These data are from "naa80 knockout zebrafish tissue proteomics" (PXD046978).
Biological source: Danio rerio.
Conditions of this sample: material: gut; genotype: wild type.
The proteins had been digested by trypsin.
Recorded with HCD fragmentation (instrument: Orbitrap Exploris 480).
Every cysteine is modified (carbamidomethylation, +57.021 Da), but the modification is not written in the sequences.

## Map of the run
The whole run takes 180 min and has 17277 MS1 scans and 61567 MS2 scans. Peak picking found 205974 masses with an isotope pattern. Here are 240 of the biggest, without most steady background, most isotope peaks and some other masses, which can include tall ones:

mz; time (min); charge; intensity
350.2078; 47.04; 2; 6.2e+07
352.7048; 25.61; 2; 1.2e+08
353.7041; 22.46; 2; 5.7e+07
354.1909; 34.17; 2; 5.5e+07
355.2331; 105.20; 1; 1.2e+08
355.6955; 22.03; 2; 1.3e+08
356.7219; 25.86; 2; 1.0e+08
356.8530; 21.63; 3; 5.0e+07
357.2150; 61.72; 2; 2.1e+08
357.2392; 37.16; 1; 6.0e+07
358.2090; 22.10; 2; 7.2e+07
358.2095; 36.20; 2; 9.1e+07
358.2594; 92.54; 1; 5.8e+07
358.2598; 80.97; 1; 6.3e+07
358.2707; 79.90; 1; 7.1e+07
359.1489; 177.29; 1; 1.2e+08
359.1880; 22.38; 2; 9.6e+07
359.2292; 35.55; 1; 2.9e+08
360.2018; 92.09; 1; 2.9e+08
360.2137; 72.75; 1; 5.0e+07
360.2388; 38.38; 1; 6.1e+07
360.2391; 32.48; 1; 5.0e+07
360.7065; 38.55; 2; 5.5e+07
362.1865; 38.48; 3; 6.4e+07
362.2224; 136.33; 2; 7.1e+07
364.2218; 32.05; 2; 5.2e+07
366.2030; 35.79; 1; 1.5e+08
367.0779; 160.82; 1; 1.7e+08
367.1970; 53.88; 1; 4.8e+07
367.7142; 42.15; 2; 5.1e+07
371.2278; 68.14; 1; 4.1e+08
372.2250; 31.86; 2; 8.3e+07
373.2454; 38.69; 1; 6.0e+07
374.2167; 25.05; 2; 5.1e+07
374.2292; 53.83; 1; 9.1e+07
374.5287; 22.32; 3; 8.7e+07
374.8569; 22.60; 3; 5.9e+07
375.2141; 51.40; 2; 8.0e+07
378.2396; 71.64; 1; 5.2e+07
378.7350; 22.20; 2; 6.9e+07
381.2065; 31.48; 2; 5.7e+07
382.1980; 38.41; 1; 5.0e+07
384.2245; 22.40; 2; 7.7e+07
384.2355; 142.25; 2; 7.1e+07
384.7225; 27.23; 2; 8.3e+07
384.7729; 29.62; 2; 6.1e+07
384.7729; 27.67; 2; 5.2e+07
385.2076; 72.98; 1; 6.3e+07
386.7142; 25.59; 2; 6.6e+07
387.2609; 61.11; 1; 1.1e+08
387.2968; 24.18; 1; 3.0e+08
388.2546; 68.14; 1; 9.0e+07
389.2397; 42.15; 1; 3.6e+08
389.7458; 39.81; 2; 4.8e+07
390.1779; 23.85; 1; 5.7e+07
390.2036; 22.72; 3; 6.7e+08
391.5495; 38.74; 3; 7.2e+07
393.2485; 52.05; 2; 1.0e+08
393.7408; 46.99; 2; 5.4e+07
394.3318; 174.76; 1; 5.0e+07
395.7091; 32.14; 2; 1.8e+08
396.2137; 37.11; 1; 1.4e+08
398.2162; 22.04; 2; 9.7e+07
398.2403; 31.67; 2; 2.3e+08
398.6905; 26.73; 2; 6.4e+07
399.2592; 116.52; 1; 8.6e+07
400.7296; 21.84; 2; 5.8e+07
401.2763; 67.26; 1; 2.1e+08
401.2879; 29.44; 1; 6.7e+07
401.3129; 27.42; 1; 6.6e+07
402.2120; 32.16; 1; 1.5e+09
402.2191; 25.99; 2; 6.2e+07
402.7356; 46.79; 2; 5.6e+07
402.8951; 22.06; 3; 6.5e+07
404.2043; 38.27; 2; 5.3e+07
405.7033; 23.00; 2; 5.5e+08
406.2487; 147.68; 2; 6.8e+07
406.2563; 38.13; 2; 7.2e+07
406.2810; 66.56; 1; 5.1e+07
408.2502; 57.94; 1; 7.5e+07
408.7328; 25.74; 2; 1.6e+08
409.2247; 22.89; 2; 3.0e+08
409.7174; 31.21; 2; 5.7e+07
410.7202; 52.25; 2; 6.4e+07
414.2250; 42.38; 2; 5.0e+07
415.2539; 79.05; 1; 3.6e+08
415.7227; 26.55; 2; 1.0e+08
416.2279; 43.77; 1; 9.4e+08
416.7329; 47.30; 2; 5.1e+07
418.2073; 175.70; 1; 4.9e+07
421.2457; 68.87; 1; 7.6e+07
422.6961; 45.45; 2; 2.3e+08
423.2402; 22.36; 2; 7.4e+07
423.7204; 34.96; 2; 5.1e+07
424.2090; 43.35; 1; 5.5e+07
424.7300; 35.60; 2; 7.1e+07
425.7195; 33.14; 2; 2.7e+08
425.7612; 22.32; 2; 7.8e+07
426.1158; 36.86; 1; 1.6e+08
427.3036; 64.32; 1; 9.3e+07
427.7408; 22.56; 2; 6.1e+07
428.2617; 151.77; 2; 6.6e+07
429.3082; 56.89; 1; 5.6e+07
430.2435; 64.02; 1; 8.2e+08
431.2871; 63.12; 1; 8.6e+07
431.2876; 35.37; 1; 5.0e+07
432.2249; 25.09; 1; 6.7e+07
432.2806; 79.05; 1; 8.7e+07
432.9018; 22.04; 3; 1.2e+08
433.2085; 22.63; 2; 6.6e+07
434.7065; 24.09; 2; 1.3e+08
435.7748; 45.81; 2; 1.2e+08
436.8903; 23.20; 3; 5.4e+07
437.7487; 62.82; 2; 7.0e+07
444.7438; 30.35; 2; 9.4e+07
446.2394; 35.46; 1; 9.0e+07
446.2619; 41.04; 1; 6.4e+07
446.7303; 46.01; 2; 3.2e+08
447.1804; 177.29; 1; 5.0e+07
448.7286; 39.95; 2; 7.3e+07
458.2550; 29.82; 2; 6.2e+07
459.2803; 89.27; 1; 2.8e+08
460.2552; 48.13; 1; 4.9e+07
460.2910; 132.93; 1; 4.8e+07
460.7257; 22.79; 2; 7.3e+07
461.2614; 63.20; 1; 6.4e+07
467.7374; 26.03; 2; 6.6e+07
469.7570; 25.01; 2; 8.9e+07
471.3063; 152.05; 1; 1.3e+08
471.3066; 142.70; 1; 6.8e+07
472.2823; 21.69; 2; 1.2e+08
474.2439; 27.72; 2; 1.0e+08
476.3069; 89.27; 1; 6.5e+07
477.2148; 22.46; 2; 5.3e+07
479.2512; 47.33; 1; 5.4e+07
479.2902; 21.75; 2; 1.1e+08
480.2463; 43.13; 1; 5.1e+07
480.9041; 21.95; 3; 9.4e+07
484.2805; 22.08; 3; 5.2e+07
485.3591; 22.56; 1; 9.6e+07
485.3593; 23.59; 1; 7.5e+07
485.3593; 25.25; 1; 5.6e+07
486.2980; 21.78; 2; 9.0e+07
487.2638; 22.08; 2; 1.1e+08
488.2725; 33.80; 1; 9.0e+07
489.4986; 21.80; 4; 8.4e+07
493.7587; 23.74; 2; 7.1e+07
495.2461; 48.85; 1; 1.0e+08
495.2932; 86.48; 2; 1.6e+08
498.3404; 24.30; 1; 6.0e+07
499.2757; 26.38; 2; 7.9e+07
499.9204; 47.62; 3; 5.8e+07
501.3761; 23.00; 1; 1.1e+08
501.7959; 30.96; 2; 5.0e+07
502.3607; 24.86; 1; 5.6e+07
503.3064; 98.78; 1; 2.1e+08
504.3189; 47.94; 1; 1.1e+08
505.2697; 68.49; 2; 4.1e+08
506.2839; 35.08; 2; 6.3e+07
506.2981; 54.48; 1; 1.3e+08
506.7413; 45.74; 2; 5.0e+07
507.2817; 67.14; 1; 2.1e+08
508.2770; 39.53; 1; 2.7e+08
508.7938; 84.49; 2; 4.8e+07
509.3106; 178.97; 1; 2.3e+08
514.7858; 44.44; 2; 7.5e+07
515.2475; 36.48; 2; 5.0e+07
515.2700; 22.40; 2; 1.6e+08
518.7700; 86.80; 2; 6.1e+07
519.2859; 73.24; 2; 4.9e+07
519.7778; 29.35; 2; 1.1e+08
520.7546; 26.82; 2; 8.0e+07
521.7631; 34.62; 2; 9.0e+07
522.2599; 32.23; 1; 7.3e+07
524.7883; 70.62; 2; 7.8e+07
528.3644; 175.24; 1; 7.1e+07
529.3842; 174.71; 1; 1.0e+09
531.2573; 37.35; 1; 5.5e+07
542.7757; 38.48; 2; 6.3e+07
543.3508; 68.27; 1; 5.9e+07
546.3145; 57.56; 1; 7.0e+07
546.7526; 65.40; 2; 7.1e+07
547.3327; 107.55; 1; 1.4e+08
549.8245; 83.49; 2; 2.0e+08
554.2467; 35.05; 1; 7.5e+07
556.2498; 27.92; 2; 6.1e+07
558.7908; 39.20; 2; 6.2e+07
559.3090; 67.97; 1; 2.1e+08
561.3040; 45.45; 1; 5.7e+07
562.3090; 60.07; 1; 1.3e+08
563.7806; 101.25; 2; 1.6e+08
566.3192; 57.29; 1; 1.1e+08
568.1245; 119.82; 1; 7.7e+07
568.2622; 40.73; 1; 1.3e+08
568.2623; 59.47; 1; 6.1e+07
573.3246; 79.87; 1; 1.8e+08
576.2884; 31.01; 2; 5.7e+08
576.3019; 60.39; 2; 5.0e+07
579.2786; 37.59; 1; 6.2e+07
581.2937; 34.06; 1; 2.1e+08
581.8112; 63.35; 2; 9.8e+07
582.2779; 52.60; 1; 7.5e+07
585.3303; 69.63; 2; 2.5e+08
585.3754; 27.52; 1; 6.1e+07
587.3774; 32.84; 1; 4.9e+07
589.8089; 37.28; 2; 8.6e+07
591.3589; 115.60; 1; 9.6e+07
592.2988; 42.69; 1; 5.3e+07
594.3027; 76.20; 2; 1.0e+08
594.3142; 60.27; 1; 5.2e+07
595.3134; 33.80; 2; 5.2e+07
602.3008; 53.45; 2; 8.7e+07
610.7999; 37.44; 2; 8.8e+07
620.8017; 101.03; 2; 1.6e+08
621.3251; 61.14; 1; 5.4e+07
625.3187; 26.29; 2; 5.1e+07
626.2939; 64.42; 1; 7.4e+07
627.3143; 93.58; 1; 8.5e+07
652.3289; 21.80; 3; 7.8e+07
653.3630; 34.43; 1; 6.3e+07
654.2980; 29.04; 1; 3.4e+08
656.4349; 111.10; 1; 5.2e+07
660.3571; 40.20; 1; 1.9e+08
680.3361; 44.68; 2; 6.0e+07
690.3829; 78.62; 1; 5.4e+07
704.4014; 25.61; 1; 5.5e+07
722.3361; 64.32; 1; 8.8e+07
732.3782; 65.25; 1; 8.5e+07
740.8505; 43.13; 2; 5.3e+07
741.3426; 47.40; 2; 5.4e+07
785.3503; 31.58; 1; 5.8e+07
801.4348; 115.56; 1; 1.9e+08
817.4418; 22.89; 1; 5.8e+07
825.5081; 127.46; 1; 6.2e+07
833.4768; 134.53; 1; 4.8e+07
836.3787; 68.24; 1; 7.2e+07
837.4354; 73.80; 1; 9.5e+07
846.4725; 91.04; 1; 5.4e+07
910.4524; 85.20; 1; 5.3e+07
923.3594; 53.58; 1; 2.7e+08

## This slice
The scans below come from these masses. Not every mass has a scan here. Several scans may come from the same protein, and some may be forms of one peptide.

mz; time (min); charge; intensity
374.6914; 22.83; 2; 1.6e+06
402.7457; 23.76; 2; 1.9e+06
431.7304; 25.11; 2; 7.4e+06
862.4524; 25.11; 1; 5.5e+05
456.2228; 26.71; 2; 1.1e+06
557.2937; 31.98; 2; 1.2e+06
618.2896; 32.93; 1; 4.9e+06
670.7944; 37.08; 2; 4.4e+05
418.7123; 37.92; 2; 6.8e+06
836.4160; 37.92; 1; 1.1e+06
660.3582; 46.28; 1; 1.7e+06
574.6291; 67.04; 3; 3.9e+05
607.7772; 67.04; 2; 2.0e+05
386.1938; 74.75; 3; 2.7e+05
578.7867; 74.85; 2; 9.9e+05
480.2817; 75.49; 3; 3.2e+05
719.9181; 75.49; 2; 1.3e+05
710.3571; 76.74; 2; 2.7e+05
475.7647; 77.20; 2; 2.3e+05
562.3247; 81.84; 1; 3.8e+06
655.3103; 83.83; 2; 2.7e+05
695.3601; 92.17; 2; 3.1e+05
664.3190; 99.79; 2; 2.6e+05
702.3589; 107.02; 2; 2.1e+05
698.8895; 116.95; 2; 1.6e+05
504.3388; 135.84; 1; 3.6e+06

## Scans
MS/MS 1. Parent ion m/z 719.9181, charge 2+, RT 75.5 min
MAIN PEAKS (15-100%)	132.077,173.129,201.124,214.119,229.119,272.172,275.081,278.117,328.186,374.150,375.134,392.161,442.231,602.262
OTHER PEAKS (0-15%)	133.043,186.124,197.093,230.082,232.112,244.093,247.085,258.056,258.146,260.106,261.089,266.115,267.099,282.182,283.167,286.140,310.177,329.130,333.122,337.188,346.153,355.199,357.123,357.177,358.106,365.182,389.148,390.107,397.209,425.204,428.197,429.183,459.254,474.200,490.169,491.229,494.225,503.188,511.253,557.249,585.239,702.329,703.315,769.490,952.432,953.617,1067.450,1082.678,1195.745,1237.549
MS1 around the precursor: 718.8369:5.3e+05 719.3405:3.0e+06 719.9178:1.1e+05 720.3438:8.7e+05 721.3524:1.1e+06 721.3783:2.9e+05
Ions assigned: no ion series assigned
Possible peptides: not identified

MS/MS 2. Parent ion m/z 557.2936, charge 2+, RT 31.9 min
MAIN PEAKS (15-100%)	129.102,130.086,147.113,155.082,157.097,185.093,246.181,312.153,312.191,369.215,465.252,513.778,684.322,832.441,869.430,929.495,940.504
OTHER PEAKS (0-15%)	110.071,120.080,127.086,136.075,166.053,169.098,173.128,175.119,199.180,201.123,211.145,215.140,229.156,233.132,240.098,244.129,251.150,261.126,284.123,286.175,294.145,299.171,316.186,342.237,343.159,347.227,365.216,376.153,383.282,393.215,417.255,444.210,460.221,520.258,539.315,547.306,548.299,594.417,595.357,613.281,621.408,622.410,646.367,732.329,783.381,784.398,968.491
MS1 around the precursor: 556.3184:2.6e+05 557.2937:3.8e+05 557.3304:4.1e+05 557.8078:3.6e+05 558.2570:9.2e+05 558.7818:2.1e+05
Ions assigned: 127.086 -> internal PG-CO, 129.102 -> y1-H2O, 130.086 -> y1-NH3, 147.113 -> y1, 155.082 -> internal PG, 157.097 -> a2, 173.128 -> internal VT-CO, 185.093 -> b2, 201.123 -> internal VT, 229.156 -> y2-NH3, 246.181 -> y2, 284.123 -> internal PGE, 465.252 -> y9++, 513.778 -> y10++, 547.306 -> y5, 613.281 -> internal PGEVTE, 832.441 -> y8, 929.495 -> y9
Possible peptides:
1) SPPGEVTEAVK (0.99)
Source protein: aldose reductase (akr1b1.1, Q6IQU1)

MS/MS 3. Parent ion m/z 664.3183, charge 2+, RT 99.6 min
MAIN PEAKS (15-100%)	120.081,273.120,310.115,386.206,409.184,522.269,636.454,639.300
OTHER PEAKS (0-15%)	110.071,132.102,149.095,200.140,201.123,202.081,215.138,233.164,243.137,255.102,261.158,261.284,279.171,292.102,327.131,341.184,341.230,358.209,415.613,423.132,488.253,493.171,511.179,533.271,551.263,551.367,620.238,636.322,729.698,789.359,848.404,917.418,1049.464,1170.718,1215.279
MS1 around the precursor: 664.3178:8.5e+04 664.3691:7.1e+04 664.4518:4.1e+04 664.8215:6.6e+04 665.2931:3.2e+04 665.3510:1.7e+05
Ions assigned: 110.071 -> H immonium, 120.081 -> F immonium, 132.102 -> y1, 261.158 -> y2-H2O, 279.171 -> y2, 292.102 -> b3-H2O, 310.115 -> b3, 327.131 -> internal PDN, 409.184 -> b4, 522.269 -> b5, 917.418 -> b9-H2O, 1049.464 -> b10
Possible peptides:
1) DGHVIPDNSNFL (0.99)
Source protein: aldose reductase (akr1b1.1, Q6IQU1)

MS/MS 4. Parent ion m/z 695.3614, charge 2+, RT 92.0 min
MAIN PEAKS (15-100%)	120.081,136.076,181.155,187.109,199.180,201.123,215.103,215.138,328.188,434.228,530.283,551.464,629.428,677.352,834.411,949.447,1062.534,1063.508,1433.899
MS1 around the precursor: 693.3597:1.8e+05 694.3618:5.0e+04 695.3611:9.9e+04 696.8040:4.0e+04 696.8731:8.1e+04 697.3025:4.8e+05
Ions assigned: 187.109 -> a2, 201.123 -> internal VT, 215.103 -> b2, 328.188 -> b3, 434.228 -> y4, 949.447 -> y9, 1062.534 -> y10
Possible peptides:
1) DVILDDVSVTGEK (0.90)
Source protein: Dysferlin isoform X1 (dysf, A0A8M9QH25)

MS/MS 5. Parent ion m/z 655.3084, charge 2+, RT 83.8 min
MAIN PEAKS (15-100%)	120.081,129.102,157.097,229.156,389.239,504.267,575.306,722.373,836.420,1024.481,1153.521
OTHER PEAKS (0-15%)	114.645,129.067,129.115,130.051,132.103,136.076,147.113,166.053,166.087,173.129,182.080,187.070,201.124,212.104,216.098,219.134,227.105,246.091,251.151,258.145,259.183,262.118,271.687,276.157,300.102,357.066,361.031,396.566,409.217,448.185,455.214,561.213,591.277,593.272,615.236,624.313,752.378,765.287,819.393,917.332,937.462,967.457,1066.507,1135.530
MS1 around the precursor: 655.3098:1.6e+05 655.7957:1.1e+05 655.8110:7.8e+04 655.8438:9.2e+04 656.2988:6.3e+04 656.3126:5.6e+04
Ions assigned: 120.081 -> F immonium, 129.102 -> a2, 147.113 -> y1, 157.097 -> b2, 187.070 -> internal EG, 246.091 -> internal MN, 258.145 -> a3, 262.118 -> internal NF, 276.157 -> y2, 389.239 -> y3, 448.185 -> internal NFAD, 504.267 -> y4, 575.306 -> y5, 722.373 -> y6, 819.393 -> y7-NH3, 836.420 -> y7, 967.457 -> y8, 1024.481 -> y9, 1153.521 -> y10
Possible peptides:
1) GVEGMNFADIEK (0.99)
Source protein: Dihydrolipoyllysine-residue succinyltransferase component of 2-oxoglutarate dehydrogenase complex, mitochondrial (dlst, Q7ZVL3)

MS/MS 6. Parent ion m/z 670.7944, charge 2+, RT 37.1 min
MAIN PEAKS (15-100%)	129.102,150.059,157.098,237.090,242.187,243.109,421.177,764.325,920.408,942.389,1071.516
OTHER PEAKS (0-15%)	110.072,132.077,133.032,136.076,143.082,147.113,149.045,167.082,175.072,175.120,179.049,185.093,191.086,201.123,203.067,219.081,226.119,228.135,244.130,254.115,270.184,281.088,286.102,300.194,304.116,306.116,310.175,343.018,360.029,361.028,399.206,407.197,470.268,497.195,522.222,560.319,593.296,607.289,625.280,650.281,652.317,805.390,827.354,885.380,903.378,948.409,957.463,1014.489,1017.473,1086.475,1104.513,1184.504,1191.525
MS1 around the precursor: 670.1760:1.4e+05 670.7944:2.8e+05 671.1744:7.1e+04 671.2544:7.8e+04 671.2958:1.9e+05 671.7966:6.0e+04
Ions assigned: no ion series assigned
Possible peptides: unknown

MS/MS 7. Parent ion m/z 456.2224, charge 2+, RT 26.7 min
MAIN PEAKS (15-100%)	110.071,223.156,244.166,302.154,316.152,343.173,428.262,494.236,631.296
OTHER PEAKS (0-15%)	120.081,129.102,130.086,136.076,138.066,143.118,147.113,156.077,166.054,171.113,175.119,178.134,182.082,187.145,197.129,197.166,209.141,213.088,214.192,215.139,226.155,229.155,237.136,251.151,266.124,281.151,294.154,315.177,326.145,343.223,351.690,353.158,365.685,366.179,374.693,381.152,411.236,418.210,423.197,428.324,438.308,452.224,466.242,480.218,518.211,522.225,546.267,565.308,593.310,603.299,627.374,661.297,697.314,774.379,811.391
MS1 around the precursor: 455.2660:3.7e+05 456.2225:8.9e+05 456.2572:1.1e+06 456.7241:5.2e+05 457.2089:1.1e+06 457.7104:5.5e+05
Ions assigned: 110.071 -> H immonium, 136.076 -> Y immonium, 182.082 -> y1, 209.141 -> internal HV-CO, 223.156 -> a2, 237.136 -> internal HV, 251.151 -> b2, 266.124 -> internal GAH, 281.151 -> y2, 316.152 -> b6++, 365.685 -> b7++, 366.179 -> b3, 381.152 -> internal DGAH, 418.210 -> y3, 423.197 -> b4, 466.242 -> a5, 494.236 -> b5, 546.267 -> y5, 603.299 -> a6, 631.296 -> b6, 661.297 -> y6, 774.379 -> y7
Possible peptides:
1) HIDGAHVY (0.99)
Source protein: aldose reductase (akr1b1.1, Q6IQU1)

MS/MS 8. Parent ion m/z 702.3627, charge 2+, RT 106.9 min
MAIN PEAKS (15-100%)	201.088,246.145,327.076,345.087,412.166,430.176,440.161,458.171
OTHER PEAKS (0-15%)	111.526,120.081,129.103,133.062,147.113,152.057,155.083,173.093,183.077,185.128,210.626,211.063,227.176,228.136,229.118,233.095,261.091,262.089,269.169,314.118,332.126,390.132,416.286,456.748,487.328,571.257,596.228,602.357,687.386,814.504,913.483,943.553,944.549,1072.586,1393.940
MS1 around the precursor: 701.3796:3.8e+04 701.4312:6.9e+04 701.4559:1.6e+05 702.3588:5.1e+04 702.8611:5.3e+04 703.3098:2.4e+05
Ions assigned: 129.103 -> y1-H2O, 147.113 -> y1, 173.093 -> a2, 183.077 -> b2-H2O, 201.088 -> b2, 314.118 -> b3-H2O, 332.126 -> b3, 416.286 -> y4, 487.328 -> y5, 602.357 -> y6, 814.504 -> y8, 943.553 -> y9, 944.549 -> y9 13C, 1072.586 -> y10
Possible peptides:
1) EAMEELVDAGLVK (0.99)
Source protein: aldose reductase (akr1b1.1, Q6IQU1)

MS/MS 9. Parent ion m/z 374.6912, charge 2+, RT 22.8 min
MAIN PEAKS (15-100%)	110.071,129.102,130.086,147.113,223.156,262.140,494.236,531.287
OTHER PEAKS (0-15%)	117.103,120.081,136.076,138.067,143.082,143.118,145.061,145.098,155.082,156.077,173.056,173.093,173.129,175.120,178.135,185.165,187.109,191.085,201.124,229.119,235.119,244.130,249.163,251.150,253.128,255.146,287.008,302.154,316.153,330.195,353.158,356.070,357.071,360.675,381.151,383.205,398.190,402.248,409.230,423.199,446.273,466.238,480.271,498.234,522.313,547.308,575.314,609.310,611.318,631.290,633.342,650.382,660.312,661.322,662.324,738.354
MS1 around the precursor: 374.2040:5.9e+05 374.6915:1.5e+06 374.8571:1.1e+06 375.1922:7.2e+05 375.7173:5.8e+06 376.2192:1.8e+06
Relative to scan 7, the neutral mass is about 163.06 Da lighter. Recurring here: that scan's b2, b4, b5, b6 and b6++. Moved by the same mass: that scan's y3 to 255.146 (y2 here), y5 to 383.205 (y4 here), y6 to 498.234 (y5 here), y7 to 611.318 (y6 here).
Ions assigned: 110.071 -> H immonium, 223.156 -> a2, 251.150 -> b2, 255.146 -> y2, 316.153 -> b6++, 381.151 -> internal DGAH, 383.205 -> y4, 423.199 -> b4, 494.236 -> b5, 498.234 -> y5, 611.318 -> y6, 631.290 -> b6
Possible peptides:
1) HIDGAHV (0.85)
2) anything else (0.15)
Source protein: aldose reductase (akr1b1.1, Q6IQU1)

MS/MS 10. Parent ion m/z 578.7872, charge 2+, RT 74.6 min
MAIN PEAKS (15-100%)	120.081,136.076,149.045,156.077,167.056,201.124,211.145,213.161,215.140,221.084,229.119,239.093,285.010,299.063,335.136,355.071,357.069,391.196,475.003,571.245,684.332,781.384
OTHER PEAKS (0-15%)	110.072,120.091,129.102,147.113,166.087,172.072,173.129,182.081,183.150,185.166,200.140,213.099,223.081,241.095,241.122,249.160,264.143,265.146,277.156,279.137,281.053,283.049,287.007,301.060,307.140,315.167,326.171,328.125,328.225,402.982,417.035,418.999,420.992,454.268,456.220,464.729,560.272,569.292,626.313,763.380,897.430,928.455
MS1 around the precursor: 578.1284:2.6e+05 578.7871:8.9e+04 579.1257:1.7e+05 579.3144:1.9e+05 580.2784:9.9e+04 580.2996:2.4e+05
Ions assigned: 110.072 -> H immonium, 120.081 -> F immonium, 156.077 -> y1, 201.124 -> a2, 213.099 -> y2, 229.119 -> b2, 326.171 -> internal PLD, 328.125 -> y3, 391.196 -> y7++, 454.268 -> internal PLDK, 456.220 -> y4, 464.729 -> y8++, 569.292 -> internal PLDKD, 571.245 -> y5, 626.313 -> internal PLDKDG, 684.332 -> y6, 763.380 -> y7-H2O, 781.384 -> y7, 928.455 -> y8
Possible peptides:
1) DLFPLDKDGH (0.99)
Source protein: aldose reductase (akr1b1.1, Q6IQU1)

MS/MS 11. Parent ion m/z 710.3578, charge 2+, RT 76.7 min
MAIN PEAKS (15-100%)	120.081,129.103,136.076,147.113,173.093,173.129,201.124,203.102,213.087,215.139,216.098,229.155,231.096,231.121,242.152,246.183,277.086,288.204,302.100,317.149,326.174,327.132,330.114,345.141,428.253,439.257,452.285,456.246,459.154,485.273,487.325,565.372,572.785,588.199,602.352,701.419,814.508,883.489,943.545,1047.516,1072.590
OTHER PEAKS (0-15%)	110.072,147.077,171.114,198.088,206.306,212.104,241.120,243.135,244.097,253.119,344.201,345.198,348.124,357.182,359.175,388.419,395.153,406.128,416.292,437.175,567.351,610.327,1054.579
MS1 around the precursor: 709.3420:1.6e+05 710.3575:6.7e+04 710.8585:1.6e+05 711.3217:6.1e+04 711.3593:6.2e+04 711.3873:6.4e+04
Against scan 8, this peptide measures about 15.99 Da heavier. The peaks in common include that scan's y1, y4, y5, y6, y8, y9 and y10. Moved by the same mass: that scan's b3 to 348.124.
Ions assigned: 129.103 -> y1-H2O, 147.113 -> y1, 173.093 -> a2, 229.155 -> y2-NH3, 242.152 -> internal AGL, 246.183 -> y2, 330.114 -> b3-H2O, 348.124 -> b3, 406.128 -> internal M[+15.9949]EE, 416.292 -> y4, 459.154 -> b4-H2O, 487.325 -> y5, 588.199 -> b5-H2O, 602.352 -> y6, 610.327 -> y11++, 701.419 -> y7, 814.508 -> y8, 943.545 -> y9, 1054.579 -> y10-H2O, 1072.590 -> y10
Possible peptides:
1) EAM[+15.9949]EELVDAGLVK (0.99)
Source protein: aldose reductase (akr1b1.1, Q6IQU1)

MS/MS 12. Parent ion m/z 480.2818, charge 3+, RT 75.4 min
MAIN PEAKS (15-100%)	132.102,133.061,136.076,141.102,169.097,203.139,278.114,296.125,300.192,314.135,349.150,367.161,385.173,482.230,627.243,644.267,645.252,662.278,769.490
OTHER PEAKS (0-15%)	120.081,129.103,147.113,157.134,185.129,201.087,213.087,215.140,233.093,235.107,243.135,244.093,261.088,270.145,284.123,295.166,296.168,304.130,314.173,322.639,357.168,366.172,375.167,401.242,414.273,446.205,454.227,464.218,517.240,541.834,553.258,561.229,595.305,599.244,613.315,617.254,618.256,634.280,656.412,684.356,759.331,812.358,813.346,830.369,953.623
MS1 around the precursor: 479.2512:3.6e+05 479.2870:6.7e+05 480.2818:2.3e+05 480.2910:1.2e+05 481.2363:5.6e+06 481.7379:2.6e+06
Ions assigned: 129.103 -> y1-H2O, 147.113 -> y1, 244.093 -> b2, 300.192 -> y3-NH3, 414.273 -> y4, 541.834 -> y10++, 656.412 -> y6, 769.490 -> y7, 953.623 -> y9
Possible peptides:
1) DQIEAILNKPGLK (0.85)
2) anything else (0.15)
Source protein: aldose reductase (akr1b1.1, Q6IQU1)

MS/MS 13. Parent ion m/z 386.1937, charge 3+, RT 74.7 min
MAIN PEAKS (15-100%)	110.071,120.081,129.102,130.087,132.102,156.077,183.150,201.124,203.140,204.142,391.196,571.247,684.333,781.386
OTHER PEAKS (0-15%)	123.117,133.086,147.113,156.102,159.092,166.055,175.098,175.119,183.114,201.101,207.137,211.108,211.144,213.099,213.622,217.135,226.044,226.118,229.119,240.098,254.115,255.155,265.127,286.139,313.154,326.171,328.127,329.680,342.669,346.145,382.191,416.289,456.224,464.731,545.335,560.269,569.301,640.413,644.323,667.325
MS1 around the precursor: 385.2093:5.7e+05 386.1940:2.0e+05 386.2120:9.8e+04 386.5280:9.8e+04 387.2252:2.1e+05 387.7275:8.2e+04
Same neutral mass as scan 10, at another charge and at about the same time. Shared peaks include scan 10's y2, y3, y4, y5, y6, y7, y7++ and y8++.
Ions assigned: 110.071 -> H immonium, 120.081 -> F immonium, 156.077 -> y1, 183.150 -> internal PL-CO, 201.124 -> a2, 211.108 -> b2-H2O, 211.144 -> internal PL, 213.099 -> y2, 229.119 -> b2, 326.171 -> internal PLD, 328.127 -> y3, 342.669 -> y6++, 382.191 -> y7-H2O++, 391.196 -> y7++, 456.224 -> y4, 464.731 -> y8++, 571.247 -> y5, 684.333 -> y6, 781.386 -> y7
Possible peptides:
1) DLFPLDKDGH (0.99)
Source protein: aldose reductase (akr1b1.1, Q6IQU1)

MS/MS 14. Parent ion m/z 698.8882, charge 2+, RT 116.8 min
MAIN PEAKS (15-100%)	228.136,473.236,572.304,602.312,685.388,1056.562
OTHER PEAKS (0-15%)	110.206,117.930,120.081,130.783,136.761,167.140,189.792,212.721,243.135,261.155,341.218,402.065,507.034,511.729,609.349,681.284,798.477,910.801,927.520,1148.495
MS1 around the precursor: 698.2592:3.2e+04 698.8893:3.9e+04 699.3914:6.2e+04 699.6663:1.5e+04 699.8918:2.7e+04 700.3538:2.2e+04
Ions assigned: 228.136 -> b3, 243.135 -> internal IE, 261.155 -> y3, 341.218 -> b4, 473.236 -> y5, 572.304 -> y6, 685.388 -> y7, 798.477 -> y8, 927.520 -> y9, 1056.562 -> y10
Possible peptides:
1) AGVIEELLVPDGGK (0.99)
Source protein: Dihydrolipoyllysine-residue succinyltransferase component of 2-oxoglutarate dehydrogenase complex, mitochondrial (dlst, Q7ZVL3)

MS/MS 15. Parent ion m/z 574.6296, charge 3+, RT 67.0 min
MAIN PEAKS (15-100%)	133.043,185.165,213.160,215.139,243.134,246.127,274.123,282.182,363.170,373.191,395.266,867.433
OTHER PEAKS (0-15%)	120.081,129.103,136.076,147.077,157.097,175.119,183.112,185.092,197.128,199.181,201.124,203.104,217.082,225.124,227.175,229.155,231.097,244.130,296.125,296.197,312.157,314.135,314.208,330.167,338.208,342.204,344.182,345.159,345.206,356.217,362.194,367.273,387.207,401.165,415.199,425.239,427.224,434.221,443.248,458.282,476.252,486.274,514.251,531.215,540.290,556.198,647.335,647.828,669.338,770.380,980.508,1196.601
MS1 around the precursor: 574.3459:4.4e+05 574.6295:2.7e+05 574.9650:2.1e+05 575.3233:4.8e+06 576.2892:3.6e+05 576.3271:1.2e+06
Ions assigned: 175.119 -> y1, 215.139 -> a2, 225.124 -> b2-H2O, 243.134 -> b2, 314.208 -> a3, 342.204 -> b3, 434.221 -> y7++, 540.290 -> y4, 647.335 -> y11++, 669.338 -> y5, 770.380 -> y6, 867.433 -> y7, 980.508 -> y8, 1196.601 -> y10
Possible peptides:
1) ELVSPSELPTEEVHR (0.99)
Source protein: Farnesyl pyrophosphate synthase (fdps, Q4V916)

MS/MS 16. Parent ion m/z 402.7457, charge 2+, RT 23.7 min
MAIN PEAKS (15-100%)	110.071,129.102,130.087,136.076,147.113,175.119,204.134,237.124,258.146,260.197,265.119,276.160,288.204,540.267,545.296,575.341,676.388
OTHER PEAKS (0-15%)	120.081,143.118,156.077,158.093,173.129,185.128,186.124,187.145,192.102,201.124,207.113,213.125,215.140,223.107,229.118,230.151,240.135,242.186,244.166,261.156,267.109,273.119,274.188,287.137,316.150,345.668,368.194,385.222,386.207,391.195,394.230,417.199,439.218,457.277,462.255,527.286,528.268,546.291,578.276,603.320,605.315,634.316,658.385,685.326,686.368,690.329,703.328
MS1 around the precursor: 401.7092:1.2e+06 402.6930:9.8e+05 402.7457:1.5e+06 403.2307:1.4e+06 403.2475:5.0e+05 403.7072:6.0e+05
Ions assigned: 129.102 -> y1-H2O, 130.087 -> y1-NH3, 147.113 -> y1, 213.125 -> b2-NH3, 230.151 -> b2, 242.186 -> y2-H2O, 260.197 -> y2, 316.150 -> internal LSD, 394.230 -> p-NH3++, 417.199 -> internal TLSD, 462.255 -> y4, 527.286 -> b5-H2O, 528.268 -> b5-NH3, 545.296 -> b5, 575.341 -> y5, 658.385 -> b6, 676.388 -> y6
Possible peptides:
1) KTLSDLK (0.98)
Source protein: aldose reductase (akr1b1.1, Q6IQU1)

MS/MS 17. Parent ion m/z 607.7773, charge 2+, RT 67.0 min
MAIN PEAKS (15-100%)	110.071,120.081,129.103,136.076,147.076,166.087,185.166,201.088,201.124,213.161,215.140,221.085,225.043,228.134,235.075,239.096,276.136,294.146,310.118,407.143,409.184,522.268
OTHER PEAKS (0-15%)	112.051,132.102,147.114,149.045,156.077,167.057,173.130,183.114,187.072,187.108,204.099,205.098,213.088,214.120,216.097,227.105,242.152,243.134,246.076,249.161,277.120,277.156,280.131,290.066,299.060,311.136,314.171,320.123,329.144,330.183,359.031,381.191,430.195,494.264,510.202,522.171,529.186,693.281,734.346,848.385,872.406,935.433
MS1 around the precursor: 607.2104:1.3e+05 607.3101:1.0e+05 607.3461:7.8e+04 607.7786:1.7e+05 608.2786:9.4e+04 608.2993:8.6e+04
Compared with scan 3, this peptide measures about 113.08 Da lighter. Recurring here: that scan's b3, b4 and b5. Moved by the same mass: scan 3's y2 to 166.087 (y1 here).
Ions assigned: 110.071 -> H immonium, 120.081 -> F immonium, 166.087 -> y1, 280.131 -> y2, 310.118 -> b3, 381.191 -> a4, 409.184 -> b4, 522.268 -> b5, 693.281 -> y6, 734.346 -> b7, 848.385 -> b8, 935.433 -> b9
Possible peptides:
1) DGHVIPDNSNF (0.99)
Source protein: aldose reductase (akr1b1.1, Q6IQU1)

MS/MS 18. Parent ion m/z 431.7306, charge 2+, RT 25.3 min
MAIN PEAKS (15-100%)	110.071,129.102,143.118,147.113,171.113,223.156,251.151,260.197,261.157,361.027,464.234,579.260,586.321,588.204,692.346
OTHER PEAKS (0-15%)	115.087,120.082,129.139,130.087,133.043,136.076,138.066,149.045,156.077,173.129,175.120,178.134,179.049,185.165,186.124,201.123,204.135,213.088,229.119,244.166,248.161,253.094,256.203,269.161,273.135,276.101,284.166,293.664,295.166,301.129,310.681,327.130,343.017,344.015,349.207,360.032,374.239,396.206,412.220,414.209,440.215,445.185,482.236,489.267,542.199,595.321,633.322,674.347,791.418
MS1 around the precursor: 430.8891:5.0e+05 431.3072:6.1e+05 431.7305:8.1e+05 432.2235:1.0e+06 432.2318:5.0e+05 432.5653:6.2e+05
Ions assigned: 129.102 -> y1-H2O, 130.087 -> y1-NH3, 143.118 -> a2, 147.113 -> y1, 171.113 -> b2, 248.161 -> y2, 256.203 -> a3, 349.207 -> y3, 396.206 -> y7++, 464.234 -> y4, 579.260 -> y5, 674.347 -> y6-H2O, 692.346 -> y6, 791.418 -> y7
Possible peptides:
1) AVIDDTTK (0.99)
Source protein: Dihydrolipoyllysine-residue succinyltransferase component of 2-oxoglutarate dehydrogenase complex, mitochondrial (dlst, Q7ZVL3)

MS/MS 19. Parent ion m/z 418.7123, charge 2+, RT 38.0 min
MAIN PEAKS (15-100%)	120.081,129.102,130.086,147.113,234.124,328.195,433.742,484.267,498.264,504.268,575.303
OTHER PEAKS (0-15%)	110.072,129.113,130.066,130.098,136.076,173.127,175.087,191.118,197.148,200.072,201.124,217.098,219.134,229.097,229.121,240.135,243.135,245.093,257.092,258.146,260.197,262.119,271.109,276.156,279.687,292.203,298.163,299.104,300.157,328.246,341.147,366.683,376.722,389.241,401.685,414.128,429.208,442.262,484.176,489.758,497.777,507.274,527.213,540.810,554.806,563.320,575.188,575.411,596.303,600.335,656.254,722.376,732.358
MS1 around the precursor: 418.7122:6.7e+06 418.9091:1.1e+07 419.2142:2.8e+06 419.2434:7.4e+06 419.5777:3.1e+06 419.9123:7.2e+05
Against scan 5, the neutral mass is about 473.19 Da lighter. Recurring here: scan 5's y1, y2, y3, y4, y5 and y6.
Ions assigned: 120.081 -> F immonium, 129.102 -> y1-H2O, 130.086 -> y1-NH3, 147.113 -> y1, 234.124 -> a2, 245.093 -> b2-NH3, 258.146 -> y2-H2O, 262.119 -> b2, 276.156 -> y2, 300.157 -> internal ADI, 389.241 -> y3, 504.268 -> y4, 575.303 -> y5, 722.376 -> y6
Possible peptides:
1) NFADIEK (0.99)
Source protein: Dihydrolipoyllysine-residue succinyltransferase component of 2-oxoglutarate dehydrogenase complex, mitochondrial (dlst, Q7ZVL3)

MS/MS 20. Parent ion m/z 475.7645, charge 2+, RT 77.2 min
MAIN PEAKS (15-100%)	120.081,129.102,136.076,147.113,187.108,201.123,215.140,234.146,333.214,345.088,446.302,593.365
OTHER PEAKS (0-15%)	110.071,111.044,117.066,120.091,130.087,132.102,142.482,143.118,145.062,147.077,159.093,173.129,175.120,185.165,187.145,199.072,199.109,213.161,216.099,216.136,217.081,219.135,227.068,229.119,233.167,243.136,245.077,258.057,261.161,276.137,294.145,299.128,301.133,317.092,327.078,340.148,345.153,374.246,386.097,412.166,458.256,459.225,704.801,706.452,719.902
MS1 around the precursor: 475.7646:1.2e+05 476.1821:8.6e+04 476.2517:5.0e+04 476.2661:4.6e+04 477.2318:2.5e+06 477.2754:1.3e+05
Ions assigned: 120.081 -> F immonium, 129.102 -> y1-H2O, 130.087 -> y1-NH3, 147.113 -> y1, 185.165 -> internal IV-CO, 187.108 -> internal VS, 201.123 -> internal DL-CO, 213.161 -> internal IV, 215.140 -> y4-NH3++, 216.136 -> y2-H2O, 217.081 -> a2, 227.068 -> b2-H2O, 229.119 -> internal DL, 233.167 -> internal LF-CO, 234.146 -> y2, 245.077 -> b2, 261.161 -> internal LF, 333.214 -> y3, 340.148 -> b3-H2O, 374.246 -> internal LFI, 446.302 -> y4, 593.365 -> y5, 706.452 -> y6
Possible peptides:
1) EDLFIVSK (0.95)
Source protein: aldose reductase (akr1b1.1, Q6IQU1)

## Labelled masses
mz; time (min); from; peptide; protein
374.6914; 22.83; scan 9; HIDGAHV; akr1b1.1
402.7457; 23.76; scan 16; KTLSDLK; akr1b1.1
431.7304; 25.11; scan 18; AVIDDTTK; dlst
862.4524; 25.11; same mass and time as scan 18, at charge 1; AVIDDTTK; dlst
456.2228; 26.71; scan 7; HIDGAHVY; akr1b1.1
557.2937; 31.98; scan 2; SPPGEVTEAVK; akr1b1.1
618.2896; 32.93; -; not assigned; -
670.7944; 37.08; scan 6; not assigned; -
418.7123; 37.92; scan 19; NFADIEK; dlst
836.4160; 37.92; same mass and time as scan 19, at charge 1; NFADIEK; dlst
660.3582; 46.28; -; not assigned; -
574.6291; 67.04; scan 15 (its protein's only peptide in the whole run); ELVSPSELPTEEVHR; fdps (rests on one peptide)
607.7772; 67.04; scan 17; DGHVIPDNSNF; akr1b1.1
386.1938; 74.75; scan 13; DLFPLDKDGH; akr1b1.1
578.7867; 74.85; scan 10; DLFPLDKDGH; akr1b1.1
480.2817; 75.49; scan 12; DQIEAILNKPGLK; akr1b1.1
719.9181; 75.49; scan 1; not assigned; -
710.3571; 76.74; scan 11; EAM[+15.9949]EELVDAGLVK; akr1b1.1
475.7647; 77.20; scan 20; EDLFIVSK; akr1b1.1
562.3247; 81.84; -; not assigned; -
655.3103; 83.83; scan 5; GVEGMNFADIEK; dlst
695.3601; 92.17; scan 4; DVILDDVSVTGEK; dysf
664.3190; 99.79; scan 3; DGHVIPDNSNFL; akr1b1.1
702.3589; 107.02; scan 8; EAMEELVDAGLVK; akr1b1.1
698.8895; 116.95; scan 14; AGVIEELLVPDGGK; dlst
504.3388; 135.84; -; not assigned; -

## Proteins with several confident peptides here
- Scans 2, 3, 7, 8, 9, 10, 11, 12, 13, 16, 17 and 20: 10 peptides of aldose reductase (akr1b1.1, Q6IQU1). These scans cover residues 22-32, 41-48, 70-77, 94-100, 120-138, 142-154 and 164-176 of its 315 residues.
- Scans 5, 14, 18 and 19: 4 peptides of Dihydrolipoyllysine-residue succinyltransferase component of 2-oxoglutarate dehydrogenase complex, mitochondrial (dlst, Q7ZVL3). These scans cover residues 120-133, 305-312 and 339-350 of its 458 residues.